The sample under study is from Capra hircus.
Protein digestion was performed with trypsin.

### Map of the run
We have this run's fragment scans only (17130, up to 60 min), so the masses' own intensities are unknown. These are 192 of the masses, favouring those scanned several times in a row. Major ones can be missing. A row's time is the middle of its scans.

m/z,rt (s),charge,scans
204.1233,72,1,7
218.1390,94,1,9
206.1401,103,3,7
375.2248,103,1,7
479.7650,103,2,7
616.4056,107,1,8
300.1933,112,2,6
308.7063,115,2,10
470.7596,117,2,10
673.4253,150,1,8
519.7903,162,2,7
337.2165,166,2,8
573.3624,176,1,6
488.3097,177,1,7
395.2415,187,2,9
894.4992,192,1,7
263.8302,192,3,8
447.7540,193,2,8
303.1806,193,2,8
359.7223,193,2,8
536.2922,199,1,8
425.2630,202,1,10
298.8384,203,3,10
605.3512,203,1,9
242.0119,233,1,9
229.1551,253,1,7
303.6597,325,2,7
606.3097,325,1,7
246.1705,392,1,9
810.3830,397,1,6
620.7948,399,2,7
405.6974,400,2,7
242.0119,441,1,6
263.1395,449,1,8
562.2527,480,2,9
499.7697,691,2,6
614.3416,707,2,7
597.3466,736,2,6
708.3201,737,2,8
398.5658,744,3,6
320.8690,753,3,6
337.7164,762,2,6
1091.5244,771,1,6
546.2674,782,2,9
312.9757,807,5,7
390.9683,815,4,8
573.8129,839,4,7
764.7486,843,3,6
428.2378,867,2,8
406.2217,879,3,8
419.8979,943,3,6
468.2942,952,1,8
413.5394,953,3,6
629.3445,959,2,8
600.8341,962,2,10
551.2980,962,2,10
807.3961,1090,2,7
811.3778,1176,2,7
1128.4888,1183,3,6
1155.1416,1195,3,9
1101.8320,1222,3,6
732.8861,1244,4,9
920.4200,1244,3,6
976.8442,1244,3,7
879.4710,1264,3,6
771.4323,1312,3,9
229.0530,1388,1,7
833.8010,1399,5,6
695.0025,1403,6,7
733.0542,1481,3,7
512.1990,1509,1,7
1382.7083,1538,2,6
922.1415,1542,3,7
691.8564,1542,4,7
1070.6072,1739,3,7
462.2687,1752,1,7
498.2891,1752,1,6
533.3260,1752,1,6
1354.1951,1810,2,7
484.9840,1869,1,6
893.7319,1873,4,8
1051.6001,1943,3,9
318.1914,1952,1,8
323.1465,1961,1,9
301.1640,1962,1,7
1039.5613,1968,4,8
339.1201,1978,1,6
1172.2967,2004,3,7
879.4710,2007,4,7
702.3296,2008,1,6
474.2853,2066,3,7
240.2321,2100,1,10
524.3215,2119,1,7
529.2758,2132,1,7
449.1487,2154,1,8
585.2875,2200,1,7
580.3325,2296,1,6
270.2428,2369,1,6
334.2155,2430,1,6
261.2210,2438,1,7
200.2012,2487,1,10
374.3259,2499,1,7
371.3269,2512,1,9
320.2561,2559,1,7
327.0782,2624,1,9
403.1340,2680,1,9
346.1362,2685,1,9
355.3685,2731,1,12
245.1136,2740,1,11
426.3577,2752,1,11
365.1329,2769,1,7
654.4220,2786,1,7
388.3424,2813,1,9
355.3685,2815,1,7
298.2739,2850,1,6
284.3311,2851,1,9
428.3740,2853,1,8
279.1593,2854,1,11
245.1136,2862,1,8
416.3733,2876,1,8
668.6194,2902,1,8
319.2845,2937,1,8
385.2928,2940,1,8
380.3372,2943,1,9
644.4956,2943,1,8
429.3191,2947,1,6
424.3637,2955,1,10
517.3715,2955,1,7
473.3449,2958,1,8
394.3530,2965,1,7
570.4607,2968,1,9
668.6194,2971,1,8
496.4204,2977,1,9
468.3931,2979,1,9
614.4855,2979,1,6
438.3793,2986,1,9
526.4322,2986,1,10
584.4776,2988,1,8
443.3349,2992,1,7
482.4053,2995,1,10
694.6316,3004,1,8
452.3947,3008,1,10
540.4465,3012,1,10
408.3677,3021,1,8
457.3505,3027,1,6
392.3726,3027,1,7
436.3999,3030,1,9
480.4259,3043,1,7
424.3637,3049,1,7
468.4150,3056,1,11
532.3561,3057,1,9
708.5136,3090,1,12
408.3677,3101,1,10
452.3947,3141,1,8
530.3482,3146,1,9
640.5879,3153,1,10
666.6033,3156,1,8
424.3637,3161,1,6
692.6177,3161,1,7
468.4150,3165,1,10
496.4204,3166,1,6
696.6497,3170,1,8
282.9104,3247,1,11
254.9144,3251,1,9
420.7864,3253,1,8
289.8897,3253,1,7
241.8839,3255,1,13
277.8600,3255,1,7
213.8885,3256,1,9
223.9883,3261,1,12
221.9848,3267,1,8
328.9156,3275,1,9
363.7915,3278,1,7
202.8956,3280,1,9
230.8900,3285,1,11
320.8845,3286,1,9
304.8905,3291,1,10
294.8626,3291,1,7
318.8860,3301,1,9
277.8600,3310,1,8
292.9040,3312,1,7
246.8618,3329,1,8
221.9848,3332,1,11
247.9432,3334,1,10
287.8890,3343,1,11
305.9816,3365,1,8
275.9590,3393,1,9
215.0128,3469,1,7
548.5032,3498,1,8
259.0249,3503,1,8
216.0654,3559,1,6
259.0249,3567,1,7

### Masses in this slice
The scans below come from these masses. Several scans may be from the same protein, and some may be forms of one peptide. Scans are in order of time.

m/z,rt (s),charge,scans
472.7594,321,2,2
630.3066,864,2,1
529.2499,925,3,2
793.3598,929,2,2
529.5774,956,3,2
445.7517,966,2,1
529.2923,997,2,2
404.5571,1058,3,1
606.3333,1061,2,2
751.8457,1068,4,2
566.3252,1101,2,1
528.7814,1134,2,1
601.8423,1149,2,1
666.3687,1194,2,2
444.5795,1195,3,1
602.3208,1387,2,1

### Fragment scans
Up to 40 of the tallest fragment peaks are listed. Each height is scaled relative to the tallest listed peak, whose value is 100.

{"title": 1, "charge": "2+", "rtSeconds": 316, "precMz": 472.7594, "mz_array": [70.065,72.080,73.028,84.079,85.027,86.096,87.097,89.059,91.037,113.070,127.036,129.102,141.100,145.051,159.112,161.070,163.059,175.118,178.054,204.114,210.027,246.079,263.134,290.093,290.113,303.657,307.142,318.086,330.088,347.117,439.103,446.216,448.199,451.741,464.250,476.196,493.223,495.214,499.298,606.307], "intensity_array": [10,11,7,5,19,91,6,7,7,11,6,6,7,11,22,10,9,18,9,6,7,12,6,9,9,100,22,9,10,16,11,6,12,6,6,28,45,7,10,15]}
Rank 1: GMTRPQVR
Estimated confidence: 30%
Could also be: n/a
Source protein: Serum amyloid A protein (LOC100860781, A0A452ECD3), if the peptide is right
Assigned peaks: 70.065 is imm(P); 72.080 is imm(V); 175.118 is y1; 263.134 is b5-H2O++; 290.113 is b3; 446.216 is b4; 464.250 is precursor-NH3++; 499.298 is y4

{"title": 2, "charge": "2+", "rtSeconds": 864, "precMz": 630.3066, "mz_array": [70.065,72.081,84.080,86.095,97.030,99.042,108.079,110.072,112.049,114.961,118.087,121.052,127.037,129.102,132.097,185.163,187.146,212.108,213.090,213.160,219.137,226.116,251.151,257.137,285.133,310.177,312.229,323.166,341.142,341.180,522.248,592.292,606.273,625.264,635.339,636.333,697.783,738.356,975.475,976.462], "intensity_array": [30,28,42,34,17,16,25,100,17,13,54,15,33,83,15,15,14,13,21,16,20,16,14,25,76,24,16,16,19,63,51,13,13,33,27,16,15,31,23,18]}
Rank 1: HFGPADLPDKY
Estimated confidence: 45%
Could also be: n/a
Source protein: Serum amyloid A protein (LOC100860781, A0A452ECD3), if the peptide is right
Assigned peaks: 70.065 is imm(P); 84.080 is imm(K-NH3); 86.095 is imm(L/I); 110.072 is imm(H); 226.116 is internal GPA; 257.137 is a2; 285.133 is b2; 310.177 is y2; 341.142 is internal GPAD; 341.180 is internal PDK; 522.248 is y4; 625.264 is b6; 635.339 is y5; 738.356 is b7; 975.475 is y9

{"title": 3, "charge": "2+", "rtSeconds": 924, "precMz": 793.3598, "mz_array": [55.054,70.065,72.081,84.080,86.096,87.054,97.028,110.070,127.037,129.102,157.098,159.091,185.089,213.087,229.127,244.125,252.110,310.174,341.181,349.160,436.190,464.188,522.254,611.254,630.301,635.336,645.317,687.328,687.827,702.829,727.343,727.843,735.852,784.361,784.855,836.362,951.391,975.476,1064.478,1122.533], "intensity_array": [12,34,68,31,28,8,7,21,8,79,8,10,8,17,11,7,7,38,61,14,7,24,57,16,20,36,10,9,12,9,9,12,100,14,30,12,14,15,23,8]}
Rank 1: DPNHFGPADLPDKY
Estimated confidence: 90%
Could also be: n/a
Source protein: Serum amyloid A protein (LOC100860781, A0A452ECD3)
Assigned peaks: 70.065 is imm(P); 84.080 is imm(K-NH3); 86.096 is imm(L/I); 87.054 is imm(N); 110.070 is imm(H); 185.089 is a2; 213.087 is b2; 252.110 is internal NH; 310.174 is y2; 341.181 is internal PDK; 349.160 is internal PNH; 436.190 is a4; 464.188 is b4; 522.254 is y4; 611.254 is b5; 630.301 is y11++; 635.336 is y5; 687.328 is y12++; 687.827 is y12++ iso1; 702.829 is b13++; 727.343 is y13-NH3++; 727.843 is y13-NH3++ iso1; 735.852 is y13++; 784.361 is precursor-H2O++; 784.855 is precursor-NH3++; 836.362 is b8; 951.391 is b9; 975.476 is y9; 1064.478 is b10; 1122.533 is y10

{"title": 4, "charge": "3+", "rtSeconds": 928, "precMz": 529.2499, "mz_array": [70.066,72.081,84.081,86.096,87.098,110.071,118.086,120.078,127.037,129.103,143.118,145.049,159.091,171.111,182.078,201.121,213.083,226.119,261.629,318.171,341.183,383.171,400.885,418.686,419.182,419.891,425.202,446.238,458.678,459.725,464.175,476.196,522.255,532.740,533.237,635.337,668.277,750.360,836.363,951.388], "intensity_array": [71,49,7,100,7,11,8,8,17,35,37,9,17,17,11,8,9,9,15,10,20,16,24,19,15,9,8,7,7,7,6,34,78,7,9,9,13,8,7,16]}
The same neutral mass as scan 3, in a different charge state and at about the same time. The peaks in common include scan 3's b2, b8, b9, y4 and y5.
Rank 1: DPNHFGPADLPDKY
Estimated confidence: 99%
Could also be: n/a
Source protein: Serum amyloid A protein (LOC100860781, A0A452ECD3)
Assigned peaks: 70.066 is imm(P); 84.081 is imm(K-NH3); 86.096 is imm(L/I); 87.098 is imm(L/I) iso1; 110.071 is imm(H); 120.078 is imm(F); 182.078 is y1; 213.083 is b2; 226.119 is internal GPA; 261.629 is y4++; 318.171 is y5++; 341.183 is internal PDK; 383.171 is b7++; 418.686 is b8++; 425.202 is y3; 459.725 is y8++; 476.196 is b9++; 522.255 is y4; 532.740 is b10++; 533.237 is b10++ iso1; 635.337 is y5; 668.277 is b6; 750.360 is y6; 836.363 is b8; 951.388 is b9

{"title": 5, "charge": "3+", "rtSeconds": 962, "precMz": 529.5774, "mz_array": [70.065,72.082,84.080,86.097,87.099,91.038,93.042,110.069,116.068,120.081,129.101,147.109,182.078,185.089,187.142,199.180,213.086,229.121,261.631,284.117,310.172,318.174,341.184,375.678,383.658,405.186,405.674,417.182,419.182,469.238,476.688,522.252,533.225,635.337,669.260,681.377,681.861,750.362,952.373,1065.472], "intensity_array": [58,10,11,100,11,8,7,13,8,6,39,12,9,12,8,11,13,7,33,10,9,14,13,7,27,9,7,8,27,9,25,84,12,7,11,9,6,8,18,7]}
Compared with scan 4, the neutral mass is about 0.98 Da heavier. The peaks in common include that scan's b2, y1, y4, y4++, y5, y5++ and y6. Shifted by that mass, divided by the ion's charge: that scan's b6 to 669.260, b7++ to 383.658, b8++ to 419.182, b9 to 952.373, b9++ to 476.688.
Rank 1: DPN(deam)HFGPADLPDKY
Estimated confidence: 90%
Could also be: n/a
Source protein: Serum amyloid A protein (LOC100860781, A0A452ECD3)
Assigned peaks: 70.065 is imm(P); 84.080 is imm(K-NH3); 86.097 is imm(L/I); 87.099 is imm(L/I) iso1; 110.069 is imm(H); 120.081 is imm(F); 182.078 is y1; 185.089 is a2; 213.086 is b2; 261.631 is y4++; 310.172 is y2; 318.174 is y5++; 375.678 is y6++; 383.658 is b7++; 419.182 is b8++; 476.688 is b9++; 522.252 is y4; 533.225 is b10++; 635.337 is y5; 669.260 is b6; 750.362 is y6; 952.373 is b9; 1065.472 is b10

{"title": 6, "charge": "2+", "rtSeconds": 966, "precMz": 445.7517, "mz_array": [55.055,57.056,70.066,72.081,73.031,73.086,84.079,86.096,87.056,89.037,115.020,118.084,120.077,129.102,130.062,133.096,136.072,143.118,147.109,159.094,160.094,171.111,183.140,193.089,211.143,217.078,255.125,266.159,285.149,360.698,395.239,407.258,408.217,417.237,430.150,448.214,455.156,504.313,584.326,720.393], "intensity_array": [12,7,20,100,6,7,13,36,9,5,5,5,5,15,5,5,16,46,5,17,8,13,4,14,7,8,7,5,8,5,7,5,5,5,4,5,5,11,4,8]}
Rank 1: GITDPLFK
Estimated confidence: 45%
Could also be: n/a
Source protein: Serum amyloid A protein (LOC100860781, A0A452ECD3), if the peptide is right
Assigned peaks: 70.066 is imm(P); 84.079 is imm(K-NH3); 86.096 is imm(L/I); 120.077 is imm(F); 129.102 is y1-H2O; 143.118 is a2; 147.109 is y1; 171.111 is b2; 360.698 is y6++; 407.258 is y3; 417.237 is y7++; 504.313 is y4; 720.393 is y6

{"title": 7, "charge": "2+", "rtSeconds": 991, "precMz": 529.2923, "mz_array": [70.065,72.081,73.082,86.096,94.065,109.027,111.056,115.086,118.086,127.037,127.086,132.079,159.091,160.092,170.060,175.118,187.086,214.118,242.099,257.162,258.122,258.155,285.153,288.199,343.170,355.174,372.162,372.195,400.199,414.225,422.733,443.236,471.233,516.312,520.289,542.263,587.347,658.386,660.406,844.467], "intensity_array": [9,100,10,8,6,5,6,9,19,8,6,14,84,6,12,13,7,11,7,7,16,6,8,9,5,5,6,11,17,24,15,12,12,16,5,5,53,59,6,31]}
Rank 1: GGVWAAEVIR
Estimated confidence: 99%
Could also be: n/a
Source protein: Serum amyloid A protein (LOC100860781, A0A452ECD3)
Assigned peaks: 72.081 is imm(V); 86.096 is imm(L/I); 159.091 is imm(W); 175.118 is y1; 214.118 is b3; 258.122 is internal WA; 288.199 is y2; 400.199 is b4; 414.225 is y7-NH3++; 422.733 is y7++; 443.236 is a5; 471.233 is b5; 516.312 is y4; 520.289 is precursor-H2O++; 542.263 is b6; 587.347 is y5; 658.386 is y6; 844.467 is y7

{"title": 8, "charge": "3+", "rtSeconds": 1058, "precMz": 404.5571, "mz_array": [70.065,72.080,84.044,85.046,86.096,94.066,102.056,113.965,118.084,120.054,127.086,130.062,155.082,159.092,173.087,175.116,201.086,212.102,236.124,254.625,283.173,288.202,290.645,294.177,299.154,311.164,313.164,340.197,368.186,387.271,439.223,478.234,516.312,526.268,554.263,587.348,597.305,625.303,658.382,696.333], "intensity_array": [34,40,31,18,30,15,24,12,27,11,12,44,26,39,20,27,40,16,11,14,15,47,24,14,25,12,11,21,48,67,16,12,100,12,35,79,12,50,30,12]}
Compared with scan 7, the neutral mass is about 154.08 Da heavier. Shared peaks include that scan's y1, y2, y4, y5 and y6. Moved by the same mass: scan 7's b5 to 625.303 (b7 here), b6 to 696.333 (b8 here).
Rank 1: GPGGVWAAEVIR
Estimated confidence: 99%
Could also be: n/a
Source protein: Serum amyloid A protein (LOC100860781, A0A452ECD3)
Assigned peaks: 70.065 is imm(P); 72.080 is imm(V); 84.044 is imm(E-H2O); 86.096 is imm(L/I); 127.086 is a2; 155.082 is b2; 159.092 is imm(W); 175.116 is y1; 201.086 is internal AE; 212.102 is b3; 288.202 is y2; 294.177 is y5++; 340.197 is a5; 368.186 is b5; 387.271 is y3; 516.312 is y4; 554.263 is b6; 587.348 is y5; 597.305 is a7; 625.303 is b7; 658.382 is y6; 696.333 is b8

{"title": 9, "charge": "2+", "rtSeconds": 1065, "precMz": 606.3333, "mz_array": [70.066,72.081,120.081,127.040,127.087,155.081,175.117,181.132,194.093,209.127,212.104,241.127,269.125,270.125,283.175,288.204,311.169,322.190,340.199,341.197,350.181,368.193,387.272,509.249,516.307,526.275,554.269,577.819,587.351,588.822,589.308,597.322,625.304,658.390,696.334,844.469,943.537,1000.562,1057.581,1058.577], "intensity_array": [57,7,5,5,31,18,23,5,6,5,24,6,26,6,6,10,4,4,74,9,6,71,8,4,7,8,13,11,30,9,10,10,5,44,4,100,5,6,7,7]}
The same neutral mass as scan 8, in a different charge state and at about the same time. Recurring here: scan 8's b6, b7, y1, y2, y3, y4, y5 and y6.
Rank 1: GPGGVWAAEVIR
Estimated confidence: 99%
Could also be: n/a
Source protein: Serum amyloid A protein (LOC100860781, A0A452ECD3)
Assigned peaks: 70.066 is imm(P); 72.081 is imm(V); 127.087 is a2; 155.081 is b2; 175.117 is y1; 194.093 is b3-H2O; 212.104 is b3; 269.125 is b4; 288.204 is y2; 340.199 is a5; 350.181 is b5-H2O; 368.193 is b5; 387.272 is y3; 516.307 is y4; 526.275 is a6; 554.269 is b6; 577.819 is y11++; 587.351 is y5; 597.322 is precursor-H2O++; 625.304 is b7; 658.390 is y6; 844.469 is y7; 943.537 is y8; 1000.562 is y9; 1057.581 is y10; 1058.577 is y10 iso1

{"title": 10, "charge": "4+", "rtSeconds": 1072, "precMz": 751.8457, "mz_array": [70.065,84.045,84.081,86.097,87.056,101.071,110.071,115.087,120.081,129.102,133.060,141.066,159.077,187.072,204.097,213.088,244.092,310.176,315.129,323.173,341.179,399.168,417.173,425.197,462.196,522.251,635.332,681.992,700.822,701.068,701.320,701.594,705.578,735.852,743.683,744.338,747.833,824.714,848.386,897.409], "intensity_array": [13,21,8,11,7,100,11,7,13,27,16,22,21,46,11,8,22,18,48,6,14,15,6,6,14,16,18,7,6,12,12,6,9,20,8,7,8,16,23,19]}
Relative to scan 4, the neutral mass is about 1418.63 Da heavier. Shared peaks include scan 4's y3, y4 and y5.
Rank 1: ADQFANEWGQSGKDPNHFGPADLPDKY
Estimated confidence: 90%
Could also be: n/a
Source protein: Serum amyloid A protein (LOC100860781, A0A452ECD3)
Assigned peaks: 70.065 is imm(P); 84.045 is imm(E-H2O); 84.081 is imm(K-NH3); 86.097 is imm(L/I); 87.056 is imm(N); 101.071 is imm(Q); 110.071 is imm(H); 120.081 is imm(F); 159.077 is a2; 187.072 is b2; 204.097 is y3-H2O++; 213.088 is internal DP; 244.092 is internal DQ; 310.176 is y2; 315.129 is b3; 341.179 is internal KDP; 425.197 is y3; 462.196 is b4; 522.251 is y4; 635.332 is y5; 701.320 is b13-H2O++; 735.852 is y13++; 743.683 is y20+++; 824.714 is y22+++; 848.386 is y23+++; 897.409 is y24+++

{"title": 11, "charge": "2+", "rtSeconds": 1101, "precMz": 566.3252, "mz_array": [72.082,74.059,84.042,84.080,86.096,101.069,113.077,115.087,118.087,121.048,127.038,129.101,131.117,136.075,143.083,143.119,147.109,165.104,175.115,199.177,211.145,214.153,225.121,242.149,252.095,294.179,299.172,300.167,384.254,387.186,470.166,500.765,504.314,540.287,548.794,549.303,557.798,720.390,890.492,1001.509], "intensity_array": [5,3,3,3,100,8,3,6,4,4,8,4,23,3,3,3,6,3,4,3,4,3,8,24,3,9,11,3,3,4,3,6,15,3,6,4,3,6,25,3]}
Rank 1: LQGITDPLFK
Estimated confidence: 99%
Could also be: n/a
Source protein: Serum amyloid A protein (LOC100860781, A0A452ECD3)
Assigned peaks: 74.059 is imm(T); 84.080 is imm(K-NH3); 86.096 is imm(L/I); 101.069 is imm(Q); 129.101 is y1-H2O; 147.109 is y1; 211.145 is internal PL; 214.153 is a2; 225.121 is b2-NH3; 242.149 is b2; 294.179 is y2; 299.172 is b3; 387.186 is internal GITD; 504.314 is y4; 720.390 is y6; 890.492 is y8

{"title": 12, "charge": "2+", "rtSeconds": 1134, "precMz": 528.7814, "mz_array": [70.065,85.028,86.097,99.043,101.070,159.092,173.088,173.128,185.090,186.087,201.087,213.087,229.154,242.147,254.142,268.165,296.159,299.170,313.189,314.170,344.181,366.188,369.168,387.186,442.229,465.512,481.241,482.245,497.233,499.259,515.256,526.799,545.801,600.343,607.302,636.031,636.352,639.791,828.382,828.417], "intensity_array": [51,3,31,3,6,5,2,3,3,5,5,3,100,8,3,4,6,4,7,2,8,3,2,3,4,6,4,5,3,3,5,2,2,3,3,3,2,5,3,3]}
Rank 1: EALQGITDPL
Estimated confidence: 99%
Could also be: n/a
Source protein: Serum amyloid A protein (LOC100860781, A0A452ECD3)
Assigned peaks: 70.065 is imm(P); 86.097 is imm(L/I); 101.070 is imm(Q); 185.090 is internal DP-CO; 186.087 is internal QG; 201.087 is b2; 213.087 is internal DP; 229.154 is y2; 296.159 is b3-H2O; 299.170 is internal LQG; 313.189 is internal ALQ; 314.170 is b3; 344.181 is y3; 387.186 is internal GITD; 442.229 is b4; 481.241 is b5-H2O; 828.417 is b8

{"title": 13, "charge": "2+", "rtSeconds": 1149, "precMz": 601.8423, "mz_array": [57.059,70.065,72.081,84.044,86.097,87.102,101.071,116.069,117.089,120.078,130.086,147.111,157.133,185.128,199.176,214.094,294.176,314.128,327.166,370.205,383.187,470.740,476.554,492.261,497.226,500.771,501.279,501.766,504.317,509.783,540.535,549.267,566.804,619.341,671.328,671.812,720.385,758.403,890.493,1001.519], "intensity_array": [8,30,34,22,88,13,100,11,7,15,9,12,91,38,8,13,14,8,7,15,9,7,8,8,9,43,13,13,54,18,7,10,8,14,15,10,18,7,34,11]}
Relative to scan 11, this peptide measures about 71.03 Da heavier. The peaks in common include that scan's y1, y2, y4, y6 and y8. Moved by the same mass: that scan's b3 to 370.205 (b4 here).
Rank 1: ALQGITDPLFK
Estimated confidence: 99%
Could also be: n/a
Source protein: Serum amyloid A protein (LOC100860781, A0A452ECD3)
Assigned peaks: 70.065 is imm(P); 84.044 is imm(Q-NH3); 86.097 is imm(L/I); 101.071 is imm(Q); 120.078 is imm(F); 130.086 is y1-NH3; 147.111 is y1; 157.133 is a2; 185.128 is b2; 294.176 is y2; 370.205 is b4; 500.771 is y9-H2O++; 504.317 is y4; 509.783 is y9++; 619.341 is y5; 720.385 is y6; 890.493 is y8; 1001.519 is y9-NH3

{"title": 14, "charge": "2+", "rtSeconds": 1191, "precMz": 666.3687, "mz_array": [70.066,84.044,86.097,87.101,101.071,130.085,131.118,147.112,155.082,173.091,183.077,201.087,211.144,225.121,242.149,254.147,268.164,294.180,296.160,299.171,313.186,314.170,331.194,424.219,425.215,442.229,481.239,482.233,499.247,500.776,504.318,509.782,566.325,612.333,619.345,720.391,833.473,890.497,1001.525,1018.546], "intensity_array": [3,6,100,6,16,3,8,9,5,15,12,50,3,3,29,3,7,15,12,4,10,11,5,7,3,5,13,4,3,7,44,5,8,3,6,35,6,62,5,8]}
Relative to scan 13, this peptide measures about 129.05 Da heavier. Shared peaks include scan 13's y1, y2, y4, y5, y6, y8 and y9++. Moved by the same mass: that scan's b4 to 499.247 (b5 here).
Rank 1: EALQGITDPLFK
Estimated confidence: 99%
Could also be: n/a
Source protein: Serum amyloid A protein (LOC100860781, A0A452ECD3)
Assigned peaks: 70.066 is imm(P); 84.044 is imm(E-H2O); 86.097 is imm(L/I); 87.101 is imm(L/I) iso1; 101.071 is imm(Q); 130.085 is y1-NH3; 147.112 is y1; 173.091 is a2; 183.077 is b2-H2O; 201.087 is b2; 211.144 is internal PL; 242.149 is internal LQ; 294.180 is y2; 296.160 is b3-H2O; 299.171 is internal LQG; 313.186 is internal ALQ; 314.170 is b3; 424.219 is b4-H2O; 442.229 is b4; 481.239 is b5-H2O; 499.247 is b5; 500.776 is y9-H2O++; 504.318 is y4; 509.782 is y9++; 566.325 is y10++; 612.333 is b6; 619.345 is y5; 720.391 is y6; 833.473 is y7; 890.497 is y8; 1001.525 is y9-NH3; 1018.546 is y9

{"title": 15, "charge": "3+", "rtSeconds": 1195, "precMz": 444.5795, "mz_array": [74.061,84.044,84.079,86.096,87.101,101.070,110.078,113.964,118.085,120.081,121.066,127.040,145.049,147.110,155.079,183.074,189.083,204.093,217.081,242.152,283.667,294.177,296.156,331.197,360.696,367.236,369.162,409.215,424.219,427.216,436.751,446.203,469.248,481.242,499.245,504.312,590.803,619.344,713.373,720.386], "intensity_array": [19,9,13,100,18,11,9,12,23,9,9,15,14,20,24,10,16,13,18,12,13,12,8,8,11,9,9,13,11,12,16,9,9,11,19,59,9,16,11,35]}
Same neutral mass as scan 14, at another charge and at about the same time. Recurring here: scan 14's b5, y1, y2, y4, y5 and y6.
Rank 1: EALQGITDPLFK
Estimated confidence: 99%
Could also be: n/a
Source protein: Serum amyloid A protein (LOC100860781, A0A452ECD3)
Assigned peaks: 74.061 is y1++; 84.044 is imm(E-H2O); 84.079 is imm(K-NH3); 86.096 is imm(L/I); 87.101 is imm(L/I) iso1; 101.070 is imm(Q); 120.081 is imm(F); 147.110 is y1; 183.074 is b2-H2O; 189.083 is internal TD-CO; 217.081 is internal TD; 294.177 is y2; 296.156 is b3-H2O; 360.696 is y6++; 424.219 is b4-H2O; 427.216 is internal ITDP; 436.751 is y8-H2O++; 481.242 is b5-H2O; 499.245 is b5; 504.312 is y4; 619.344 is y5; 713.373 is b7; 720.386 is y6

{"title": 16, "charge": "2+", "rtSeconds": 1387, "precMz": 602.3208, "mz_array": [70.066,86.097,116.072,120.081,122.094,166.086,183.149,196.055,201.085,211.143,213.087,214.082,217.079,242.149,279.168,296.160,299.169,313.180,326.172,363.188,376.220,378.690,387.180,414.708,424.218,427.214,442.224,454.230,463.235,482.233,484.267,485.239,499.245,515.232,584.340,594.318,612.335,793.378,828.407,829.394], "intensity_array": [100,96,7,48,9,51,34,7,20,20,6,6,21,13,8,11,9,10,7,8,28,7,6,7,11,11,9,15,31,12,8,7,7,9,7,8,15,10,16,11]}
Relative to scan 15, the neutral mass is about 128.09 Da lighter. The peaks in common include that scan's b5. Shifted by that mass: that scan's y2 to 166.086 (y1 here), y4 to 376.220 (y3 here).
Rank 1: EALQGITDPLF
Estimated confidence: 99%
Could also be: n/a
Source protein: Serum amyloid A protein (LOC100860781, A0A452ECD3)
Assigned peaks: 70.066 is imm(P); 86.097 is imm(L/I); 120.081 is imm(F); 166.086 is y1; 183.149 is internal PL-CO; 201.085 is b2; 211.143 is internal PL; 213.087 is internal DP; 217.079 is internal TD; 242.149 is internal LQ; 279.168 is y2; 296.160 is b3-H2O; 299.169 is internal LQG; 376.220 is y3; 424.218 is b4-H2O; 427.214 is internal ITDP; 442.224 is b4; 499.245 is b5; 594.318 is b6-H2O; 612.335 is b6; 828.407 is b8

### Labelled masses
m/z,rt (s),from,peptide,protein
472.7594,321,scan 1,GMTRPQVR (only a guess),"Serum amyloid A protein (A0A452ECD3), if the peptide is right"
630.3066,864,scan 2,HFGPADLPDKY (only a guess),"Serum amyloid A protein (A0A452ECD3), if the peptide is right"
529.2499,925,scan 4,DPNHFGPADLPDKY,Serum amyloid A protein (A0A452ECD3)
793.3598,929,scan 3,DPNHFGPADLPDKY,Serum amyloid A protein (A0A452ECD3)
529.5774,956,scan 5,DPN(deam)HFGPADLPDKY,Serum amyloid A protein (A0A452ECD3)
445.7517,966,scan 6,GITDPLFK (only a guess),"Serum amyloid A protein (A0A452ECD3), if the peptide is right"
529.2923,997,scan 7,GGVWAAEVIR,Serum amyloid A protein (A0A452ECD3)
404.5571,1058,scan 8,GPGGVWAAEVIR,Serum amyloid A protein (A0A452ECD3)
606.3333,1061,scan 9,GPGGVWAAEVIR,Serum amyloid A protein (A0A452ECD3)
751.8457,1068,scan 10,ADQFANEWGQSGKDPNHFGPADLPDKY,Serum amyloid A protein (A0A452ECD3)
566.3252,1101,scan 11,LQGITDPLFK,Serum amyloid A protein (A0A452ECD3)
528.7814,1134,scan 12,EALQGITDPL,Serum amyloid A protein (A0A452ECD3)
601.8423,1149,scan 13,ALQGITDPLFK,Serum amyloid A protein (A0A452ECD3)
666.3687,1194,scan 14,EALQGITDPLFK,Serum amyloid A protein (A0A452ECD3)
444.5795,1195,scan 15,EALQGITDPLFK,Serum amyloid A protein (A0A452ECD3)
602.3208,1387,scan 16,EALQGITDPLF,Serum amyloid A protein (A0A452ECD3)

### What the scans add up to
- Scans 3, 4, 5, 7, 8, 9, 10, 11, 12, 13, 14, 15 and 16: 9 peptides of Serum amyloid A protein (LOC100860781, A0A452ECD3). These scans cover residues 66-89 and 102-128 of its 128 residues. Scans 1, 2 and 6 may belong here too.